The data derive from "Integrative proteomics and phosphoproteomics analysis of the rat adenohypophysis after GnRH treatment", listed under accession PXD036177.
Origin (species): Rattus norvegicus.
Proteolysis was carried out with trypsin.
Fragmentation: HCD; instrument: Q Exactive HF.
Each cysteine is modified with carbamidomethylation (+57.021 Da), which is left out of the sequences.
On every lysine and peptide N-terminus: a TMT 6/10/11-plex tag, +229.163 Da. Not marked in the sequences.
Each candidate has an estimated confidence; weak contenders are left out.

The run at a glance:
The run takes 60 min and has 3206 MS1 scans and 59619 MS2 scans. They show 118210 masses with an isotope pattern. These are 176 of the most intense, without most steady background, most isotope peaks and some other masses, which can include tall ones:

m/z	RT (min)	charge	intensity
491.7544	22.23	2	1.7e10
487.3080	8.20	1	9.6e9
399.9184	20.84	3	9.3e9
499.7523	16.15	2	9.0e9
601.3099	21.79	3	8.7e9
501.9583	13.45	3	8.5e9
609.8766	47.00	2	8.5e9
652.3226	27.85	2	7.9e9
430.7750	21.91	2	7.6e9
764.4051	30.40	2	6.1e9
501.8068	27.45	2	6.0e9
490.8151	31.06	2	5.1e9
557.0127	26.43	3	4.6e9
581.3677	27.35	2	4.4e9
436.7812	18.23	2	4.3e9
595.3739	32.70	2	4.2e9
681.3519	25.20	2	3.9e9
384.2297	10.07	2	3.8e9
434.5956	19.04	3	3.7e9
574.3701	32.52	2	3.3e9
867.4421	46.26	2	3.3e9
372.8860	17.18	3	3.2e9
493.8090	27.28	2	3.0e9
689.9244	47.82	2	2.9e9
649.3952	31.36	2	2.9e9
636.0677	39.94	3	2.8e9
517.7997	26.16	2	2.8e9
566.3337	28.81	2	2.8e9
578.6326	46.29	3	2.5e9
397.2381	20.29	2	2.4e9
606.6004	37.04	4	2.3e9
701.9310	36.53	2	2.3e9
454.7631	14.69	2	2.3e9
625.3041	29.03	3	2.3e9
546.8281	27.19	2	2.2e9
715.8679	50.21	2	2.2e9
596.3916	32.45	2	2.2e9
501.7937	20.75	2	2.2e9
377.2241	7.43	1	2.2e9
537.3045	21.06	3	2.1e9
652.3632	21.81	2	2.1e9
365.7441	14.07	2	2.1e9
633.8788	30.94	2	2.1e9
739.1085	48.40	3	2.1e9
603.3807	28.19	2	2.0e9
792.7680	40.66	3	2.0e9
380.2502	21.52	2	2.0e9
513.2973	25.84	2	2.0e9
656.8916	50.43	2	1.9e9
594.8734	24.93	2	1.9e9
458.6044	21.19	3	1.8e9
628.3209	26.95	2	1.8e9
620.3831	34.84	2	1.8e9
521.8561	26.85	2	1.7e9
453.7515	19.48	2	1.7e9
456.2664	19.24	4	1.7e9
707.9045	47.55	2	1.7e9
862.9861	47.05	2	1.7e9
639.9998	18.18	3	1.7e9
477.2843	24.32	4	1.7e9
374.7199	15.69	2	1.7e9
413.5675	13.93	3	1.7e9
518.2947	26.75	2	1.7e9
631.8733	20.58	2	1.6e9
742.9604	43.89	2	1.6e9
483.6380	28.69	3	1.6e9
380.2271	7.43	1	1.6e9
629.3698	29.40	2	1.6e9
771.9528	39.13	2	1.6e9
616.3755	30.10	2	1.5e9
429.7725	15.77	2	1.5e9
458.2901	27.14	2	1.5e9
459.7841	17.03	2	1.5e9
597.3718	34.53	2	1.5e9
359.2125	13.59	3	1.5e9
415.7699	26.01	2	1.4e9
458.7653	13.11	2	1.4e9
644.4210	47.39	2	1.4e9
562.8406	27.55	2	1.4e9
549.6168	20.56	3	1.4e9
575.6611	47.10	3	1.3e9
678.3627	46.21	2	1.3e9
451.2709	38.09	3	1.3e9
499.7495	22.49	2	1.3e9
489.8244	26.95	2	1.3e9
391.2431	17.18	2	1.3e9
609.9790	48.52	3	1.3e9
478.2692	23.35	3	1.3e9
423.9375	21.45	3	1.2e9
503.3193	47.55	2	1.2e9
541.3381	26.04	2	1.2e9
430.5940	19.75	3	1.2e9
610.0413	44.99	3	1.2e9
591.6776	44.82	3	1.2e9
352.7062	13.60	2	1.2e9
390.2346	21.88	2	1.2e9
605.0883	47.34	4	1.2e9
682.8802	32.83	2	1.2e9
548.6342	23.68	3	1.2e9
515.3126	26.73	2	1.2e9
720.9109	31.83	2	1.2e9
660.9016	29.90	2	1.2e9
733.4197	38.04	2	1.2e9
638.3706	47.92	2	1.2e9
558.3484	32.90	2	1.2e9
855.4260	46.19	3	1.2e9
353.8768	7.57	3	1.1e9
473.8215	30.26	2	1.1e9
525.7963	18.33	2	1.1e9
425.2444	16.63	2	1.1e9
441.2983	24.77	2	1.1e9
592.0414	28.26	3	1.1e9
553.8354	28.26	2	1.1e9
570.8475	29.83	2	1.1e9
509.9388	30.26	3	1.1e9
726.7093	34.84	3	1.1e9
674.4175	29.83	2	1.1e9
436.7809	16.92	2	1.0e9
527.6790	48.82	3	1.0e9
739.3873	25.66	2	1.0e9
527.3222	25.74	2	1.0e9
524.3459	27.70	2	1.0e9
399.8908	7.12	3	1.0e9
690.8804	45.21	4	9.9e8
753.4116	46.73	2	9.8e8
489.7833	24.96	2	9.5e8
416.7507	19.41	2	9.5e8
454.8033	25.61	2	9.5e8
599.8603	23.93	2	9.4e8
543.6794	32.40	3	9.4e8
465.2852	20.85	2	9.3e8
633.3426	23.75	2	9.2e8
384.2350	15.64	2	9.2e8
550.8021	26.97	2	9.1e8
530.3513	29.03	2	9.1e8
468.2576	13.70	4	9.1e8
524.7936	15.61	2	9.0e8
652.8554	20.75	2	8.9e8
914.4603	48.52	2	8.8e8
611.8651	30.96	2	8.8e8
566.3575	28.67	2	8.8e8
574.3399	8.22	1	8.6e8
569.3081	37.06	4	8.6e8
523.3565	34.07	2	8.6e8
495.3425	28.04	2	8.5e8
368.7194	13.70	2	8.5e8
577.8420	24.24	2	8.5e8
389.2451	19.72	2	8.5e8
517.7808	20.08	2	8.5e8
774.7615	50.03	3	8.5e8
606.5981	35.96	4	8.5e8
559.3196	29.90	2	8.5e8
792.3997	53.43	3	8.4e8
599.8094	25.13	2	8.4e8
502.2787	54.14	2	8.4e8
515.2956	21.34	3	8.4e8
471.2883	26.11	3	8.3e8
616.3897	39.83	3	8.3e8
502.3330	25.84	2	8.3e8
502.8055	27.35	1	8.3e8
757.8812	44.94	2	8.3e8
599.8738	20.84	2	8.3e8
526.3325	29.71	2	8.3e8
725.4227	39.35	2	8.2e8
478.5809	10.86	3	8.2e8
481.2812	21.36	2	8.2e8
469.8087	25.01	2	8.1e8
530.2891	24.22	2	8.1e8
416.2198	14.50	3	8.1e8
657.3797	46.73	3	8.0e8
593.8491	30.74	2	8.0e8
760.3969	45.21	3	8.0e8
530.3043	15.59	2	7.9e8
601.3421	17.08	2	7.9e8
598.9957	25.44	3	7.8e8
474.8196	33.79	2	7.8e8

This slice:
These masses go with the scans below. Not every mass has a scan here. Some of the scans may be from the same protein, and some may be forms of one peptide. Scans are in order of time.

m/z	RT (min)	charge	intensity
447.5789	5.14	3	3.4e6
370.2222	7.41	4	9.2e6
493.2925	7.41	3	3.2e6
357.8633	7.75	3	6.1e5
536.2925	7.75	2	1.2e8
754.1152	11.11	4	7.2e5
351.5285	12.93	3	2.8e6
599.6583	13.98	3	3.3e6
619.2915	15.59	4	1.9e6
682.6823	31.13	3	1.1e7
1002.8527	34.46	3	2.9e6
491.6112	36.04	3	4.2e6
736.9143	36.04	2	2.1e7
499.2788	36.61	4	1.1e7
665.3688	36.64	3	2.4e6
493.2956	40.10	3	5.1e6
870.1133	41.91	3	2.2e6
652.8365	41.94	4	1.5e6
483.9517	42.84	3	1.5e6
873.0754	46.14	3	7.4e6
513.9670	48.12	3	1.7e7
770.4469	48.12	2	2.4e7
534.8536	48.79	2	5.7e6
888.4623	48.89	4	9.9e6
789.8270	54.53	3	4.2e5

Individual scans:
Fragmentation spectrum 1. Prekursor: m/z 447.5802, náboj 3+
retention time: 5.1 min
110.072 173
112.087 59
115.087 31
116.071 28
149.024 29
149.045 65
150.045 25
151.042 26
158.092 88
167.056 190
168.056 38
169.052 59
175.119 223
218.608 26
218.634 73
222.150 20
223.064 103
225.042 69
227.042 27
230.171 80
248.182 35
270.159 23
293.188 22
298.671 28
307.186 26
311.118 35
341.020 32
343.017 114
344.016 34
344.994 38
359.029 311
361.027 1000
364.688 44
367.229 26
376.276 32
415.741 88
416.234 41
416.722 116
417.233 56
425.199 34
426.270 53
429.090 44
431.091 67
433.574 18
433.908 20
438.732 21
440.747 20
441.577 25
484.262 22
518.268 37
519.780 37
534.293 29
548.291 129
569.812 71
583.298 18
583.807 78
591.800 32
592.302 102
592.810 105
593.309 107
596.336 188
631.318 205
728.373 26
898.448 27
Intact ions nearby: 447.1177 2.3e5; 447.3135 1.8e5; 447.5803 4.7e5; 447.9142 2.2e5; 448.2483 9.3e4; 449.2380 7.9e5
Peak identities:
175.119  y1 +R
518.268  y6
631.318  y7 +P[Oxidation]
728.373  y8 +P
364.688  y8 2+
898.448  y10 +P[Oxidation]G
222.150  b2 2+ +GR
307.186  b4 2+ +P[Oxidation]G
440.747  b7 2+ +PP[Oxidation]G
484.262  b8 2+ +S
519.780  b9 2+ +A
548.291  b10 2+ +G
583.807  b11 2+ +A
158.092  y1-NH3
426.270  b2-NH3
270.159  b3-NH3 2+
596.336  b4-NH3
298.671  b4-NH3 2+
441.577  precursor-H2O 3+
112.087  immonium R-NH3
230.171  intact tag
Sequence: GRP[Oxidation]GPP[Oxidation]GSAGAR 75%

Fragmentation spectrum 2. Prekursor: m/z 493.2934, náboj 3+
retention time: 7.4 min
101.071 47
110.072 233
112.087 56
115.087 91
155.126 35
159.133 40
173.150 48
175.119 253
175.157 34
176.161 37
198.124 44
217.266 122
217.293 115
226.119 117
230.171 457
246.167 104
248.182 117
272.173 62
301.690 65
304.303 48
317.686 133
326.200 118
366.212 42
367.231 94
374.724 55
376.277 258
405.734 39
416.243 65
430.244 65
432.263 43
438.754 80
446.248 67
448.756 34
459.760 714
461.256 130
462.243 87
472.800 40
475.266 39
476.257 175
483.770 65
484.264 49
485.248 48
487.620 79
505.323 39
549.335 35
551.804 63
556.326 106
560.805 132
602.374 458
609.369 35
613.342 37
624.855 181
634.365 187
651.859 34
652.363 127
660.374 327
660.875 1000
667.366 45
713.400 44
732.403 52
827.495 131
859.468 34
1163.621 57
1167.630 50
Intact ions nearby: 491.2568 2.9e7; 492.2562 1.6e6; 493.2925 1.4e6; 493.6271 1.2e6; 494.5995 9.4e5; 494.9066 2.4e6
Peak identities:
376.277  y1 +K
505.323  y2 +E
602.374  y3 +P
301.690  y3 2+
827.495  y5 +PQ
556.326  y7 2+ +QR
367.231  b1 +H
326.200  b3 2+ +QR
374.724  b4 2+ +P
438.754  b5 2+ +Q
551.804  b7 2+ +PE
713.400  y4-NH3
405.734  y5-NH3 2+
634.365  b3-NH3
317.686  b3-NH3 2+
366.212  b4-NH3 2+
859.468  b5-NH3
430.244  b5-NH3 2+
487.620  precursor-NH3 3+
101.071  immonium Q
110.072  immonium H
112.087  immonium R-NH3
230.171  intact tag
Sequence: HQRPQPEK 99%

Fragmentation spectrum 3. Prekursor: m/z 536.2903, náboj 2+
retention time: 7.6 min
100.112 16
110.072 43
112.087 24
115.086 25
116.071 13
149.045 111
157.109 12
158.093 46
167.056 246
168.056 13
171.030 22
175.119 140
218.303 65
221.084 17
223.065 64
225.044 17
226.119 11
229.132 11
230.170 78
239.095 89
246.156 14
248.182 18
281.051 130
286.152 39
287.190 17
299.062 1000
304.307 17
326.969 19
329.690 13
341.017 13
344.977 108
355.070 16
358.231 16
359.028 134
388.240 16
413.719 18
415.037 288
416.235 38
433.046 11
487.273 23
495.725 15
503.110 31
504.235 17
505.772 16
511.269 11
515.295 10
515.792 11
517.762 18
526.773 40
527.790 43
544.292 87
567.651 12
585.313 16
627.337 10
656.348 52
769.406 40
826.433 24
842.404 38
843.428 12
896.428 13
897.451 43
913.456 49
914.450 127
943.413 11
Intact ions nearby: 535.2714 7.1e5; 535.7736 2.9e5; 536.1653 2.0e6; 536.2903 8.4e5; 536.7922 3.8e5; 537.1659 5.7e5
Peak identities:
175.119  y1 +R
246.156  y2 +A
585.313  y6
656.348  y7 +A
287.190  b1 +G
416.235  b2 +E
487.273  b3 +A
544.292  b4 +G
769.406  b6 +PQ
826.433  b7 +G
897.451  b8 +A
157.109  y1-H2O
158.093  y1-NH3
229.132  y2-NH3
286.152  y3-NH3
511.269  y5-NH3
388.240  a2
112.087  immonium R-NH3
230.170  intact tag
Sequence: GEAGPQGAR 99%

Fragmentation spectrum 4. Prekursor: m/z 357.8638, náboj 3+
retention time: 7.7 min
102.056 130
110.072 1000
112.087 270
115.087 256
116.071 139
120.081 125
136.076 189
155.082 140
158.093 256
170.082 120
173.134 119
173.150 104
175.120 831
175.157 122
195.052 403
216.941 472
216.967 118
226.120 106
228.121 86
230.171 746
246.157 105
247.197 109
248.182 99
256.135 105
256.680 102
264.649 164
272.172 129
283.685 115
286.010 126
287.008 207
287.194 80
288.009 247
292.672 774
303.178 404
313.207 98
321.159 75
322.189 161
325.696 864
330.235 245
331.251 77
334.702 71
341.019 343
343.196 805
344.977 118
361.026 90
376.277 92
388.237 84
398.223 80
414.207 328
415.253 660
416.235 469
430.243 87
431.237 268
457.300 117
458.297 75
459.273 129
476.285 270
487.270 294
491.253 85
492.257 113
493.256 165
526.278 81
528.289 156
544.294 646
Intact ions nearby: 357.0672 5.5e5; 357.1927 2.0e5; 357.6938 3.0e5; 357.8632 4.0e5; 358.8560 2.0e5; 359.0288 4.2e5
Same neutral mass as scan 3, at another charge and at about the same time. Shared peaks include that scan's b1, b2, b3, b4, y1 and y2.
Peak identities:
175.120  y1 +R
246.157  y2 +A
303.178  y3 +G
431.237  y4 +Q
528.289  y5 +P
264.649  y5 2+
287.194  b1 +G
416.235  b2 +E
487.270  b3 +A
544.294  b4 +G
158.093  y1-NH3
414.207  y4-NH3
256.135  y5-NH3 2+
398.223  b2-H2O
526.278  b4-H2O
388.237  a2
459.273  a3
226.120  int. AGP
102.056  immonium E
112.087  immonium R-NH3
230.171  intact tag
Sequence: GEAGPQGAR 99%

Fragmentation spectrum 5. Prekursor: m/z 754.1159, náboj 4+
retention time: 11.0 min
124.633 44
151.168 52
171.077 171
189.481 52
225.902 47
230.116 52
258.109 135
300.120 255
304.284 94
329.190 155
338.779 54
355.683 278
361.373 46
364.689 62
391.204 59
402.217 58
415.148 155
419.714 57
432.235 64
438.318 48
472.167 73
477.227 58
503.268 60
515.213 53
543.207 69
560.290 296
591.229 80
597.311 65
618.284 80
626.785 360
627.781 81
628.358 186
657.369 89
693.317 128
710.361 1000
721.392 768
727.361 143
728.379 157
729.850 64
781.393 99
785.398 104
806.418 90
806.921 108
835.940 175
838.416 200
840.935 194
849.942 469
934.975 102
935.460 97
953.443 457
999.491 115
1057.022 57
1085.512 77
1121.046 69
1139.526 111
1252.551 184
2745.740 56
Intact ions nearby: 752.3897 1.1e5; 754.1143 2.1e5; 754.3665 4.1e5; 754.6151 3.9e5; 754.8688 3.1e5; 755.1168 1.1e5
Peak identities:
329.190  y3 +GPR
402.217  b2 +GD
503.268  b3 +T
560.290  b4 +G
728.379  b6 +PA
785.398  b7 +G
628.358  b9 2+ +P[Oxidation]K
721.392  b11 2+ +GE
806.418  b13 2+ +P[Oxidation]G
849.942  b14 2+ +S
934.975  b16 2+ +P[Oxidation]G
999.491  b17 2+ +E
597.311  y6-CH4SO
781.393  y8-CH4SO
838.416  y9-CH4SO
710.361  b6-H2O
840.935  b14-H2O 2+
171.077  int. GP[Oxidation]
258.109  int. P[Oxidation]GS
300.120  int. GEP[Oxidation]
806.921  b13 2+ M+1
Sequence: GDTGPAGP[Oxidation]KGEP[Oxidation]GSP[Oxidation]GENGAP[Oxidation]GQM[Oxidation]GPR 40%

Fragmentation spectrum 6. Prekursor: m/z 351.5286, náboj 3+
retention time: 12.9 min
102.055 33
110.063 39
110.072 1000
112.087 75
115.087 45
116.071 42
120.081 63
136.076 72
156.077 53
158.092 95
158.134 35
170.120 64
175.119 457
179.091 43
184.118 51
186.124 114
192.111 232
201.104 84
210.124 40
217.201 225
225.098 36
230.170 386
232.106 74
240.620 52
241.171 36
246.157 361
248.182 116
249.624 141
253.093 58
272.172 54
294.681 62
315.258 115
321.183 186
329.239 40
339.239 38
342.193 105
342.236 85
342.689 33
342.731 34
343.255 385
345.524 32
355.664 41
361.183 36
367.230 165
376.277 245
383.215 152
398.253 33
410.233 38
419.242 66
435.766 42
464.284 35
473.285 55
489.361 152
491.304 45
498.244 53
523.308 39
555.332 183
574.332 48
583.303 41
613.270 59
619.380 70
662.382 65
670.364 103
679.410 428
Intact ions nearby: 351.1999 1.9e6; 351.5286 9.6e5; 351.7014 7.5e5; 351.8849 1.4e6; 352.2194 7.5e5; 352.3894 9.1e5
Peak identities:
175.119  y1 +R
246.157  y2 +A
383.215  y3 +H
192.111  y3 2+
498.244  y4 +D
249.624  y4 2+
613.270  y5 +D
355.664  y6 2+ +P
343.255  b1 +I
555.332  b3 +PD
670.364  b4 +D
158.092  y1-NH3
240.620  y4-H2O 2+
315.258  a1
345.524  precursor-H2O 3+
225.098  int. DH-CO
253.093  int. DH
110.072  immonium H
112.087  immonium R-NH3
230.170  intact tag
Sequence: IPDDHAR 99%

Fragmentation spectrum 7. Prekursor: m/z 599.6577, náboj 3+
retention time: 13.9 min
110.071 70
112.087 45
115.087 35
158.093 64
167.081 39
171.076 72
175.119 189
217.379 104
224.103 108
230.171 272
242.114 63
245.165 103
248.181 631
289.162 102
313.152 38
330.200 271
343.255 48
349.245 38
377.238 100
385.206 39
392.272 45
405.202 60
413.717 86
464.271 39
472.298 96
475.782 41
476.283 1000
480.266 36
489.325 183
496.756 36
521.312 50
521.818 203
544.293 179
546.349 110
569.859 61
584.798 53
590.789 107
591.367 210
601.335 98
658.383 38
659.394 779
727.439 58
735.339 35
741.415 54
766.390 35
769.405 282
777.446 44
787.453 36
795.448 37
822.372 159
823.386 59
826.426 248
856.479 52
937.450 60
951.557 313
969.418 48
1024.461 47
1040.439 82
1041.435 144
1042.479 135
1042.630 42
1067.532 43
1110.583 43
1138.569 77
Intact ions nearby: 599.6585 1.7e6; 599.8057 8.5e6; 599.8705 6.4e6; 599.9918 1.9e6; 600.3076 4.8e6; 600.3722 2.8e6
Peak identities:
489.325  y2 +P[Oxidation]K
245.165  y2 2+
546.349  y3 +G
659.394  y4 +P[Oxidation]
330.200  y4 2+
787.453  y6 +GA
544.293  b4
769.405  b6 +PQ
826.426  b7 +G
1067.532  b10 +PSG
1138.569  b11 +A
472.298  y2-NH3
856.479  y7-H2O
741.415  a6
224.103  int. SGP-H2O
242.114  int. SGP
313.152  int. PSGA
230.171  intact tag
Sequence: GP[Oxidation]SGPQGPSGAP[Oxidation]GP[Oxidation]K 70%

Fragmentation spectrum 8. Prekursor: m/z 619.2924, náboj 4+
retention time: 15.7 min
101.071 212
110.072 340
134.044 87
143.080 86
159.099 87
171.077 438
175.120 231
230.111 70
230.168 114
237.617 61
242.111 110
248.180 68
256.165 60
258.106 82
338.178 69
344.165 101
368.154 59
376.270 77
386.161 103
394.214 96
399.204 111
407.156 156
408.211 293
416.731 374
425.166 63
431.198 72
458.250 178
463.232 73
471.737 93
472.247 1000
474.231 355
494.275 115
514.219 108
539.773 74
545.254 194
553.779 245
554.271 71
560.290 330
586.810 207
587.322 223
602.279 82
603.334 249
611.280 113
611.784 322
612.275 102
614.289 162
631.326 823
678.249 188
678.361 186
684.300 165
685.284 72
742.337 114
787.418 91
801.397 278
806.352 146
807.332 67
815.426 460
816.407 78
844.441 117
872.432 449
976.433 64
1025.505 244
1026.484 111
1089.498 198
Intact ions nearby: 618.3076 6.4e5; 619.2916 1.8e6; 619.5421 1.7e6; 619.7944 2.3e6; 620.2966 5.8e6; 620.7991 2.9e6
Peak identities:
175.120  y1 +R
474.231  y4 +P[Oxidation]GE
237.617  y4 2+
806.352  y7 +QGM[Oxidation]
1089.498  y10 +P[Oxidation]GL
545.254  y10 2+
560.290  b4
631.326  b5 +A
801.397  b7 +P[Oxidation]G
872.432  b8 +A
614.289  y6-CH4SO
1025.505  y10-CH4SO
603.334  a5
844.441  a8
101.071  immonium Q
Sequence: GDTGAP[Oxidation]GAP[Oxidation]GSQGAP[Oxidation]GLQGM[Oxidation]P[Oxidation]GER 40%

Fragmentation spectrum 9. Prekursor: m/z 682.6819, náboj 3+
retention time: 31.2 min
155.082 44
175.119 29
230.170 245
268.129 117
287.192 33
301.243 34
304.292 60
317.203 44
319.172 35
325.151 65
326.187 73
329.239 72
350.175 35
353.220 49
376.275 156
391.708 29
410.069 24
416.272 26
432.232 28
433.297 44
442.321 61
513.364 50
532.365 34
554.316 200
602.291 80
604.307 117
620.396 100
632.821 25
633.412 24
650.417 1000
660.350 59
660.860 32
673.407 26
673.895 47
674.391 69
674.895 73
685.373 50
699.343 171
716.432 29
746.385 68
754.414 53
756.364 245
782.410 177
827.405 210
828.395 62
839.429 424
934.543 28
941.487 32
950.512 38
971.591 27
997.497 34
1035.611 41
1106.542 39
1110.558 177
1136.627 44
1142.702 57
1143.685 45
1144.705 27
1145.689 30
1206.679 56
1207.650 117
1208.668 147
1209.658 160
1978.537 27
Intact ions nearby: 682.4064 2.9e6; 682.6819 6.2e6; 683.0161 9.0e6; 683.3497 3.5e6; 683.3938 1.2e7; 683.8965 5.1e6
Peak identities:
175.119  y1 +R
319.172  y3 +SG
602.291  y6 +PGE
699.343  y7 +P
350.175  y7 2+
756.364  y8 +G
827.405  y9 +A
997.497  y11 +GL
1110.558  y12 +P[Oxidation]
604.307  y13 2+ +P
632.821  y14 2+ +G
287.192  b1 +G
554.316  b4 +PP[Oxidation]G
782.410  b6 +PM
839.429  b7 +G
1106.542  b10 +PP[Oxidation]G
754.414  a6
268.129  int. PP[Oxidation]G
325.151  int. GPP[Oxidation]G
230.170  intact tag
Sequence: GPP[Oxidation]GPMGPP[Oxidation]GLAGPPGESGR 70%

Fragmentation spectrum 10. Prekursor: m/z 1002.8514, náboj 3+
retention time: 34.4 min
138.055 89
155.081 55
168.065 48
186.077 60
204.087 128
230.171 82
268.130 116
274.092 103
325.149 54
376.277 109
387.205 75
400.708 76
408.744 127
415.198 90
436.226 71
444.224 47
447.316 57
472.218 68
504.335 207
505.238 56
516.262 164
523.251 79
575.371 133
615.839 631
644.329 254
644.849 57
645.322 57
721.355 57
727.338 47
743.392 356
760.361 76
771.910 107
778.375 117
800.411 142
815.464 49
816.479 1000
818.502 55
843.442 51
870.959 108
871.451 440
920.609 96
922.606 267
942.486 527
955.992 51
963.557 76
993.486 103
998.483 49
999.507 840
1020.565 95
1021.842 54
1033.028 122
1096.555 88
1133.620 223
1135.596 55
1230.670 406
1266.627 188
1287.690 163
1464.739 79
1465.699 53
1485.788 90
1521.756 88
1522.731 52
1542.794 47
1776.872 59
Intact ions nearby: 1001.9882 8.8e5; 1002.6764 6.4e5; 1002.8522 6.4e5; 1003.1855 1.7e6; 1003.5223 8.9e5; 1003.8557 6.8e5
Peak identities:
376.277  y1 +K
447.316  y2 +A
504.335  y3 +G
575.371  y4 +A
816.479  y7 +P[Oxidation]GA
408.744  y7 2+
963.557  y8 +F
1020.565  y9 +G
1133.620  y10 +P[Oxidation]
1230.670  y11 +P
615.839  y11 2+
1287.690  y12 +G
1485.788  y14 +PT
1542.794  y15 +G
771.910  y15 2+
870.959  y17 2+ +PT
955.992  y19 2+ +P[Oxidation]G
1033.028  y21 2+ +GP
516.262  b3 +GND
644.329  b5 +GA
743.392  b6 +V
800.411  b7 +G
871.451  b8 +A
942.486  b9 +A
999.507  b10 +G
1096.555  b11 +P
1266.627  b13 +P[Oxidation]G
1464.739  b15 +PT
1521.756  b16 +G
1776.872  b19 +PTG
155.081  int. GP
268.130  int. GPP[Oxidation]
325.149  int. GPP[Oxidation]G
415.198  int. PP[Oxidation]GF
523.251  int. PP[Oxidation]GPTG
230.171  intact tag
Sequence: GNDGAVGAAGPP[Oxidation]GPTGPTGPP[Oxidation]GFP[Oxidation]GAAGAK 75%

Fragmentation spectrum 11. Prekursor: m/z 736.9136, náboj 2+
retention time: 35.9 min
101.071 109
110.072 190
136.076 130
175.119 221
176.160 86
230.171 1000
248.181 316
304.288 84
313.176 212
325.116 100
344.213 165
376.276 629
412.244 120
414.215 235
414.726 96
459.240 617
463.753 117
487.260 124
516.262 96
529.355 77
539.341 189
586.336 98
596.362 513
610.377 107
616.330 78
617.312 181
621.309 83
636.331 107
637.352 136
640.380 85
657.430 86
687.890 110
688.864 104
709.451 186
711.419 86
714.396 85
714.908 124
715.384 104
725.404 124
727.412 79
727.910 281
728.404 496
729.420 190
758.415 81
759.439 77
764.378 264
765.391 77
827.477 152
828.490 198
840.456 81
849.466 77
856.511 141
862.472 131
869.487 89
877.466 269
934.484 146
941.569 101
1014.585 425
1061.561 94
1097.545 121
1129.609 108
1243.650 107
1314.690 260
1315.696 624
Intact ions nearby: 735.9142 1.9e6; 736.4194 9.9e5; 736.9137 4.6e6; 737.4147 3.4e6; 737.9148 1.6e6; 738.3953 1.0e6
Peak identities:
376.276  y1 +K
539.341  y2 +Y
596.362  y3 +G
709.451  y4 +I
856.511  y5 +F
1014.585  y7 +GT
1129.609  y8 +D
344.213  b1 +N
459.240  b2 +D
516.262  b3 +G
617.312  b4 +T
764.378  b5 +F
877.466  b6 +I
934.484  b7 +G
1097.545  b8 +Y
849.466  a6
727.910  precursor-H2O 2+
728.404  precursor-NH3 2+
136.076  immonium Y
230.171  intact tag
Sequence: NDGTFIGYK 99%

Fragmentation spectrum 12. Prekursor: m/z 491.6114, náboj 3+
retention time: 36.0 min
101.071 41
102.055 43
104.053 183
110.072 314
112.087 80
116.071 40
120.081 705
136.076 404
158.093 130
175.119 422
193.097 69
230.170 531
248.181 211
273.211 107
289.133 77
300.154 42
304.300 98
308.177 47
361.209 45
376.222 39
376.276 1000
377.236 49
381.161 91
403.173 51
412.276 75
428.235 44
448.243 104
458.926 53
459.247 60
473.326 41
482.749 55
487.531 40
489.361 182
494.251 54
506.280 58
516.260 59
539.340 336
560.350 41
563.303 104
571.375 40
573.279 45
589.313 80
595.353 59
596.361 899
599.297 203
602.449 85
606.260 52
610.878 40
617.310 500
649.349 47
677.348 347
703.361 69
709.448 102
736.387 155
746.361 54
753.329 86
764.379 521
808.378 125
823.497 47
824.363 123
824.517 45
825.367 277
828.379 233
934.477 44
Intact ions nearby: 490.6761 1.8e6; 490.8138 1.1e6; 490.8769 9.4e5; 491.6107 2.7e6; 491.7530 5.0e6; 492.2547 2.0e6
Same neutral mass as scan 11, at another charge and at about the same time. The peaks in common include that scan's b3, b4, b5, b7, y1, y2, y3 and y4.
Peak identities:
376.276  y1 +K
539.340  y2 +Y
596.361  y3 +G
709.448  y4 +I
516.260  b3 +NDG
617.310  b4 +T
764.379  b5 +F
934.477  b7 +IG
599.297  b4-H2O
746.361  b5-H2O
589.313  a4
736.387  a5
120.081  immonium F
136.076  immonium Y
230.170  intact tag
Sequence: NDGTFIGYK 99%

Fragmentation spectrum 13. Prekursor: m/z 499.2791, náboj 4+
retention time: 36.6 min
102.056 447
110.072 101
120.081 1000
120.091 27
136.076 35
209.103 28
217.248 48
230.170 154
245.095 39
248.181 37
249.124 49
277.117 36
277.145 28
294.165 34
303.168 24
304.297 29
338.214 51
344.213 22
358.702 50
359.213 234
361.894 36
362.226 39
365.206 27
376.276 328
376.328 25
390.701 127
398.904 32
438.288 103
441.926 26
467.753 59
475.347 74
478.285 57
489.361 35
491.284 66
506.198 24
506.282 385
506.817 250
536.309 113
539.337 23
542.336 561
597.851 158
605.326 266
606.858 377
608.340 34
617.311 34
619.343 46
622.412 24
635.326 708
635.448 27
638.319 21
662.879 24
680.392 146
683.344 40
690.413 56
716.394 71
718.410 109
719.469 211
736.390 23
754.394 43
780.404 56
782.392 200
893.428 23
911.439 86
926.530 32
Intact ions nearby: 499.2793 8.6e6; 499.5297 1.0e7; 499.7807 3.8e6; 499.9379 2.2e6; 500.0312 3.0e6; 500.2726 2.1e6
Peak identities:
376.276  y1 +K
475.347  y2 +V
622.412  y3 +F
719.469  y4 +P
438.288  y5 2+ +R
506.817  y6 2+ +H
338.214  y6 3+
542.336  y7 2+ +A
361.894  y7 3+
606.858  y8 2+ +E
680.392  y9 2+ +F
359.213  b1 +E
506.282  b2 +F
635.326  b3 +E
782.392  b4 +F
911.439  b5 +E
638.319  b8 2+ +AHR
597.851  y8-H2O 2+
617.311  b3-H2O
893.428  b5-H2O
478.285  a2
754.394  a4
209.103  int. AH
249.124  int. FE-CO
277.117  int. FE
294.165  int. HR
365.206  int. AHR
102.056  immonium E
110.072  immonium H
120.081  immonium F
230.170  intact tag
362.226  y7 3+ M+1
Sequence: EFEFEAHRPFVK 99%

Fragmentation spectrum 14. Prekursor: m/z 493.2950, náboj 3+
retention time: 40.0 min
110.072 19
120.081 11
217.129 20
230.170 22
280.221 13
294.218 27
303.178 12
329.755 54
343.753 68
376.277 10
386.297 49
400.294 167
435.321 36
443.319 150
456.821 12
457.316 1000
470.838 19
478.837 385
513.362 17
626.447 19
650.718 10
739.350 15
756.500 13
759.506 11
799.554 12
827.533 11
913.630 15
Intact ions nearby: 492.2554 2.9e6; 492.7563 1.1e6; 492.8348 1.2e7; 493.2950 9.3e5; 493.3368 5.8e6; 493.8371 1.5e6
Peak identities:
303.178  y2 +QR
739.350  y6
513.362  b3 +LVA
626.447  b4 +L
110.072  immonium H
230.170  intact tag
Sequence: LVALIPHSDQR 90%

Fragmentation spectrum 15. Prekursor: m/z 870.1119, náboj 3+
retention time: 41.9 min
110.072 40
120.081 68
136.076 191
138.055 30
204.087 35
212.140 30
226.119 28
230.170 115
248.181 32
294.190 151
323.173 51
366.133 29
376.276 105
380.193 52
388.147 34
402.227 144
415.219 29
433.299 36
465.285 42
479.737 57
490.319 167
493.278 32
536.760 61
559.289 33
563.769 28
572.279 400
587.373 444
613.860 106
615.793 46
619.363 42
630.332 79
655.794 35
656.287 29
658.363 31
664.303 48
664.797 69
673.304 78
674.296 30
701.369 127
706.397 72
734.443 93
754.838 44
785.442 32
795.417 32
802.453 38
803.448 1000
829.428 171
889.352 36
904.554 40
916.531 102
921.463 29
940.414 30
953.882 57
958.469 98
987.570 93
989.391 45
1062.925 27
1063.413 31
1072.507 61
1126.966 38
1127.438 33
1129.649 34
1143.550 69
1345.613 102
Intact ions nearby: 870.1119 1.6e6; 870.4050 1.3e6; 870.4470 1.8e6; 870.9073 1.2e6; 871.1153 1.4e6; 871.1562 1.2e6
Peak identities:
376.276  y1 +K
490.319  y2 +N
619.363  y3 +E
706.397  y4 +S
803.448  y5 +P
402.227  y5 2+
916.531  y6 +I
987.570  y7 +A
559.289  b3 +AEE
630.332  b4 +A
701.369  b5 +A
829.428  b6 +Q
958.469  b7 +E
1072.507  b8 +N
1143.550  b9 +A
1345.613  b11 +SD
785.442  y5-H2O
366.133  int. SDY
388.147  int. NASD
136.076  immonium Y
230.170  intact tag
Sequence: AEEAAQENASDYLAIPSENK 99%

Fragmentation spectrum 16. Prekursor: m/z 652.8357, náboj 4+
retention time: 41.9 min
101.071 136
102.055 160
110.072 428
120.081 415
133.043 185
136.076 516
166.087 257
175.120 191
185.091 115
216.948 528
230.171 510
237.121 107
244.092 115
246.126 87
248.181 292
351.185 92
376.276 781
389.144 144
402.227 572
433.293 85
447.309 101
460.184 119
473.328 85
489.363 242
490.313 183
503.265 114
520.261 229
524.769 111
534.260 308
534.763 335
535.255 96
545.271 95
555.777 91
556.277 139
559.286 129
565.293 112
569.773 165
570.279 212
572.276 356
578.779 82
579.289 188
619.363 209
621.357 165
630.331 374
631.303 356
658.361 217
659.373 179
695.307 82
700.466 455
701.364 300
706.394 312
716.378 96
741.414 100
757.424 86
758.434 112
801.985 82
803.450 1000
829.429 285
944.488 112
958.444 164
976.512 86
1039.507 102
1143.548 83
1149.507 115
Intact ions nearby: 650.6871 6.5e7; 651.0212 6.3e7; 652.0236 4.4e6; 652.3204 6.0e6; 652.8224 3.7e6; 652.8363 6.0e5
The same neutral mass as scan 15, at another charge and at about the same time. Shared peaks include that scan's b6, b9, y1, y2, y3, y4, y5 and y5 2+.
Peak identities:
376.276  y1 +K
490.313  y2 +N
619.363  y3 +E
706.394  y4 +S
803.450  y5 +P
402.227  y5 2+
559.286  b3 +AEE
630.331  b4 +A
701.364  b5 +A
829.429  b6 +Q
1143.548  b9 +ENA
101.071  immonium Q
102.055  immonium E
136.076  immonium Y
230.171  intact tag
Sequence: AEEAAQENASDYLAIPSENK 99%

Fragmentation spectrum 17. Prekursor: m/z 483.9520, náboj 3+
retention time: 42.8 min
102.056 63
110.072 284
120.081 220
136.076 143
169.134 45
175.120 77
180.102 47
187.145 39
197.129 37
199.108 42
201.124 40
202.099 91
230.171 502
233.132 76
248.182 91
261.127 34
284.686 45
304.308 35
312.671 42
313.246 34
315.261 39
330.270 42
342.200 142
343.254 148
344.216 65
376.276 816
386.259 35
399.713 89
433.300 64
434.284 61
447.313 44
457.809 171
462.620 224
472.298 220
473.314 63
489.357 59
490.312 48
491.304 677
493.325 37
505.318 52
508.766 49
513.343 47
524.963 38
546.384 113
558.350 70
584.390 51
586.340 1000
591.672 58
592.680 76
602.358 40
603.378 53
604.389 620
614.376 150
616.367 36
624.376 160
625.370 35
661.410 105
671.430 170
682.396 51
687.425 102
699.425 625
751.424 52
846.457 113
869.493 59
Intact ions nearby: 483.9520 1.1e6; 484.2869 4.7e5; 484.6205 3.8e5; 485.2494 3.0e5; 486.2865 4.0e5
Peak identities:
376.276  y1 +K
491.304  y2 +D
604.389  y3 +L
751.424  y4 +M[Oxidation]
343.254  b1 +L
472.298  b2 +E
586.340  b3 +N
699.425  b4 +L
846.457  b5 +M[Oxidation]
687.425  y4-CH4SO
682.396  b4-NH3
315.261  a1
558.350  a3
671.430  a4
462.620  precursor-CH4SO 3+
233.132  int. LM[Oxidation]-CO
261.127  int. LM[Oxidation]
102.056  immonium E
230.171  intact tag
Sequence: LENLM[Oxidation]LDK 99%

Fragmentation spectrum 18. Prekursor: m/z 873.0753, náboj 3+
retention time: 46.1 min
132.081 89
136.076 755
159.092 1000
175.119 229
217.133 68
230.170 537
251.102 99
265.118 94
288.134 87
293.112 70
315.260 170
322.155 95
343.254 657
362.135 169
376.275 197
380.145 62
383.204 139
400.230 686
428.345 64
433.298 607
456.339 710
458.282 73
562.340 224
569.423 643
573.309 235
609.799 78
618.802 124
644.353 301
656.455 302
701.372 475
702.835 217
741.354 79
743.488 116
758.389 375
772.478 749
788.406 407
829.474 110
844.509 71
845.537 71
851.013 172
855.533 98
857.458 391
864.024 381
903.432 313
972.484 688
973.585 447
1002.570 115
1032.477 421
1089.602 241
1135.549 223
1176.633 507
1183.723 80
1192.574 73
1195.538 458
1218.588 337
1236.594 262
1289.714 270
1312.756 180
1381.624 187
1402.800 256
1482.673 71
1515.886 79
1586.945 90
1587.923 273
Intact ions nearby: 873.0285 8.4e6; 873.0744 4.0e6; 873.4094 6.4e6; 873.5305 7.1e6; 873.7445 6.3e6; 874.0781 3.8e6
Peak identities:
175.119  y1 +R
400.230  y3 +PQ
644.353  y5 +PF
788.406  y7 +SG
903.432  y8 +D
1032.477  y9 +E
1195.538  y10 +Y
1381.624  y11 +W
1482.673  y12 +T
458.282  b2 +VE
573.309  b3 +D
701.372  b4 +Q
758.389  b5 +G
857.458  b6 +V
972.484  b7 +D
1135.549  b8 +Y
1236.594  b9 +T
383.204  y3-NH3
1218.588  b9-H2O
265.118  int. YT
288.134  int. TW
293.112  int. YE
362.135  int. DYT-H2O
380.145  int. DYT
136.076  immonium Y
159.092  immonium W
230.170  intact tag
Sequence: VEDQGVDYTWYEDSGPFPQR 99%

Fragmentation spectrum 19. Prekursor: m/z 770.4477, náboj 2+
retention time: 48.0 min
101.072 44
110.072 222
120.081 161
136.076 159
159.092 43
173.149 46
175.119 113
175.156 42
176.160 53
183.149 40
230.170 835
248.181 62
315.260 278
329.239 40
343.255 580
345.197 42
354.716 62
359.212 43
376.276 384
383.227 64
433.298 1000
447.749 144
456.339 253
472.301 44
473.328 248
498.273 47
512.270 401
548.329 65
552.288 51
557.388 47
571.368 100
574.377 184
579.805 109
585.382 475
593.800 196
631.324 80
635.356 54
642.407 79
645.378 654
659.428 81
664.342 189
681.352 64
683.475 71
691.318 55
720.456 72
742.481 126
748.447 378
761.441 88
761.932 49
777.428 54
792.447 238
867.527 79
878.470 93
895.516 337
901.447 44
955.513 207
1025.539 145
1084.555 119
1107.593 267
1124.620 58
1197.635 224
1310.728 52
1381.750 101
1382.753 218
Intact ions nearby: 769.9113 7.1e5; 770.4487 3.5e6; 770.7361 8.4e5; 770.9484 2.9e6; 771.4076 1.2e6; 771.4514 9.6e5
Peak identities:
376.276  y1 +K
433.298  y2 +G
548.329  y3 +N[Deamidated]
645.378  y4 +P
792.447  y5 +F
955.513  y6 +Y
1084.555  y7 +E
1197.635  y8 +L
343.255  b1 +I
456.339  b2 +L
585.382  b3 +E
748.447  b4 +Y
895.516  b5 +F
1107.593  b7 +PN[Deamidated]
315.260  a1
557.388  a3
720.456  a4
761.441  precursor-H2O 2+
761.932  precursor-NH3 2+
120.081  immonium F
136.076  immonium Y
230.170  intact tag
Sequence: ILEYFPN[Deamidated]GK 99%

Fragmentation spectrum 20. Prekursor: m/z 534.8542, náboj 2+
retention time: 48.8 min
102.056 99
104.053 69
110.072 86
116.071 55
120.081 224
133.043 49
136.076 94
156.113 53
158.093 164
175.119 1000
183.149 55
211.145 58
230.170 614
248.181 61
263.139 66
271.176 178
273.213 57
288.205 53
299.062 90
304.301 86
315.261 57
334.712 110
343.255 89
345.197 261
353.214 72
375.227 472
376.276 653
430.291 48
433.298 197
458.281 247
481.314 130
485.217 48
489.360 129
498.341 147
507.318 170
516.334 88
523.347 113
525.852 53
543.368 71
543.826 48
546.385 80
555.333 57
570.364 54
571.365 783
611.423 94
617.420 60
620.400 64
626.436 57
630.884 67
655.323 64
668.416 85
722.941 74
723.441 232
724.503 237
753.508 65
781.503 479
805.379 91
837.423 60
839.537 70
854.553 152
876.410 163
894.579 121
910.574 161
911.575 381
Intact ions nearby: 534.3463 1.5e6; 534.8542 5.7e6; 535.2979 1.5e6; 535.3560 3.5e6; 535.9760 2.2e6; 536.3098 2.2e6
Peak identities:
175.119  y1 +R
288.205  y2 +L
498.341  y4 +PL
611.423  y5 +L
724.503  y6 +L
345.197  b1 +D
458.281  b2 +L
571.365  b3 +L
668.416  b4 +P
781.503  b5 +L
894.579  b6 +L
158.093  y1-NH3
271.176  y2-NH3
481.314  y4-NH3
430.291  a2
543.368  a3
753.508  a5
525.852  precursor-H2O 2+
183.149  int. LP-CO
211.145  int. LP
230.170  intact tag
Sequence: DLLPLLR 50% / DLLPLIR 50%

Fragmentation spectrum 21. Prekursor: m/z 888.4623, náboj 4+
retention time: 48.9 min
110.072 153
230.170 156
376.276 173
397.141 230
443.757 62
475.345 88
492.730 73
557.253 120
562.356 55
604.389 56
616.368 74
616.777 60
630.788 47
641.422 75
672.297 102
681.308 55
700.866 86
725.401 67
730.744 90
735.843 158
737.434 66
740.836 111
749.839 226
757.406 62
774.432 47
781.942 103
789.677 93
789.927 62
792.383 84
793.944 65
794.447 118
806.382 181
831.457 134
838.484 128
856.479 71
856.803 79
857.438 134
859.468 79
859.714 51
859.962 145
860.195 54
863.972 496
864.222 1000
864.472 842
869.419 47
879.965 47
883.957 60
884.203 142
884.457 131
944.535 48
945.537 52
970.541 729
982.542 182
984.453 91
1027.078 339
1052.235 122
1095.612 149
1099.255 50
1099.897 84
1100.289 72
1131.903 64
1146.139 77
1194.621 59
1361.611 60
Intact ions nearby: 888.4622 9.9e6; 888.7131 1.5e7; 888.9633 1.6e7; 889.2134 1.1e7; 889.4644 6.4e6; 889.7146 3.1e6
Peak identities: nothing assigned
Sequence: unassigned

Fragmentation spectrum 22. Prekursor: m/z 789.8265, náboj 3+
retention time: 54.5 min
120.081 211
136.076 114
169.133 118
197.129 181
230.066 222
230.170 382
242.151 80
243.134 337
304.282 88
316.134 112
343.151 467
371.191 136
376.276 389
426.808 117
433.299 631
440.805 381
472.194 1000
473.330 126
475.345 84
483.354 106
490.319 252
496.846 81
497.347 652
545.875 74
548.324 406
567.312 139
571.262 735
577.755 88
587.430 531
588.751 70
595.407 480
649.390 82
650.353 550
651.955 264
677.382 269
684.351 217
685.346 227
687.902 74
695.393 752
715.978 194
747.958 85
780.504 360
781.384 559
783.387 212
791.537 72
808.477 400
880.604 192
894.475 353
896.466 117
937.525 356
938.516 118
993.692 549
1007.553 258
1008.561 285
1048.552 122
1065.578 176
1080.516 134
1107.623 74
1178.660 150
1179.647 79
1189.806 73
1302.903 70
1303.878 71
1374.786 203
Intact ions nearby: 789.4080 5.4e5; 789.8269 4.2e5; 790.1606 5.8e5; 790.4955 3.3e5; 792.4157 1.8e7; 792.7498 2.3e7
Peak identities:
376.276  y1 +K
433.299  y2 +G
548.324  y3 +D
695.393  y4 +F
808.477  y5 +I
937.525  y6 +E
1065.578  y7 +Q
1178.660  y8 +L
1374.786  y10 +PV
687.902  y10 2+
587.430  b1 +K
880.604  b4 +PPV
440.805  b4 2+
993.692  b5 +I
497.347  b5 2+
545.875  b6 2+ +P
1189.806  b7 +V
595.407  b7 2+
1302.903  b8 +L
651.955  b8 2+
715.978  b9 2+ +Q
780.504  b10 2+ +E
677.382  y4-H2O
1048.552  y7-NH3
169.133  int. PV-CO
197.129  int. PV
242.151  int. LQ
243.134  int. EI
371.191  int. LQE
567.312  int. PVLQE
120.081  immonium F
230.170  intact tag
Sequence: KPPVIPVLQEIFDGK 99%

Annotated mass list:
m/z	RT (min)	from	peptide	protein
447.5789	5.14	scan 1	GRP[Oxidation]GPP[Oxidation]GSAGAR (uncertain)	Col1a1, if the peptide is right
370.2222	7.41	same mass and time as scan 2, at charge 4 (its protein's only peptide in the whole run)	HQRPQPEK	Slu7 (rests on one peptide)
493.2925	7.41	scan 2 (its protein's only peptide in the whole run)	HQRPQPEK	Slu7 (rests on one peptide)
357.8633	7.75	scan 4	GEAGPQGAR	Col1a1
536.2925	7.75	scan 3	GEAGPQGAR	Col1a1
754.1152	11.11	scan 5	GDTGPAGP[Oxidation]KGEP[Oxidation]GSP[Oxidation]GENGAP[Oxidation]GQM[Oxidation]GPR (only a guess)	Col1a1, if the peptide is right
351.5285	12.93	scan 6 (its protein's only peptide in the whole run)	IPDDHAR	Ttc17 (rests on one peptide)
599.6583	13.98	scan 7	GP[Oxidation]SGPQGPSGAP[Oxidation]GP[Oxidation]K (uncertain)	Col1a1, if the peptide is right
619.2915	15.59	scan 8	GDTGAP[Oxidation]GAP[Oxidation]GSQGAP[Oxidation]GLQGM[Oxidation]P[Oxidation]GER (only a guess)	Col1a1, if the peptide is right
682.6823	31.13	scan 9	GPP[Oxidation]GPMGPP[Oxidation]GLAGPPGESGR (uncertain)	Col1a1, if the peptide is right
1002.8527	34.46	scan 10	GNDGAVGAAGPP[Oxidation]GPTGPTGPP[Oxidation]GFP[Oxidation]GAAGAK (uncertain)	Col1a1, if the peptide is right
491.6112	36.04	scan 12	NDGTFIGYK	Akt1
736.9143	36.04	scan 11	NDGTFIGYK	Akt1
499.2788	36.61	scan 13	EFEFEAHRPFVK	Scn3b
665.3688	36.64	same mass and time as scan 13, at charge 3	EFEFEAHRPFVK	Scn3b
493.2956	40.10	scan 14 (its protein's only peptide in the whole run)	LVALIPHSDQR	Tmem106c (rests on one peptide)
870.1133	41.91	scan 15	AEEAAQENASDYLAIPSENK	Scn3b
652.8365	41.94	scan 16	AEEAAQENASDYLAIPSENK	Scn3b
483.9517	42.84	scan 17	LENLM[Oxidation]LDK	Akt1 (or a close relative)
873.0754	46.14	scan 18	VEDQGVDYTWYEDSGPFPQR	Cd48
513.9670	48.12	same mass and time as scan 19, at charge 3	ILEYFPN[Deamidated]GK	Cd48
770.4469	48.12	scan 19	ILEYFPN[Deamidated]GK	Cd48
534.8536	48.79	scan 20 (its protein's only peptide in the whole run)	DLLPLLR (I or L uncertain)	Acox2 (rests on one peptide)
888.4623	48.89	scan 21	unknown	-
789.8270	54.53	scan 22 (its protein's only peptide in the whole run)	KPPVIPVLQEIFDGK	Tut4 (rests on one peptide)

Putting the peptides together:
- Scans 11, 12 and 17: 2 peptides of RAC-alpha serine/threonine-protein kinase (Akt1, P47196). These scans cover residues 31-39 and 277-284 of its 480 residues. 1 of the peptides could also come from a close relative.
- Scans 13, 15 and 16: 2 peptides of Sodium channel regulatory subunit beta-3 (Scn3b, Q9JK00). These scans cover residues 125-136 and 187-206 of its 215 residues.
- Scans 18 and 19: 2 peptides of CD48 antigen (Cd48, P10252). These scans cover residues 64-72 and 153-172 of its 240 residues.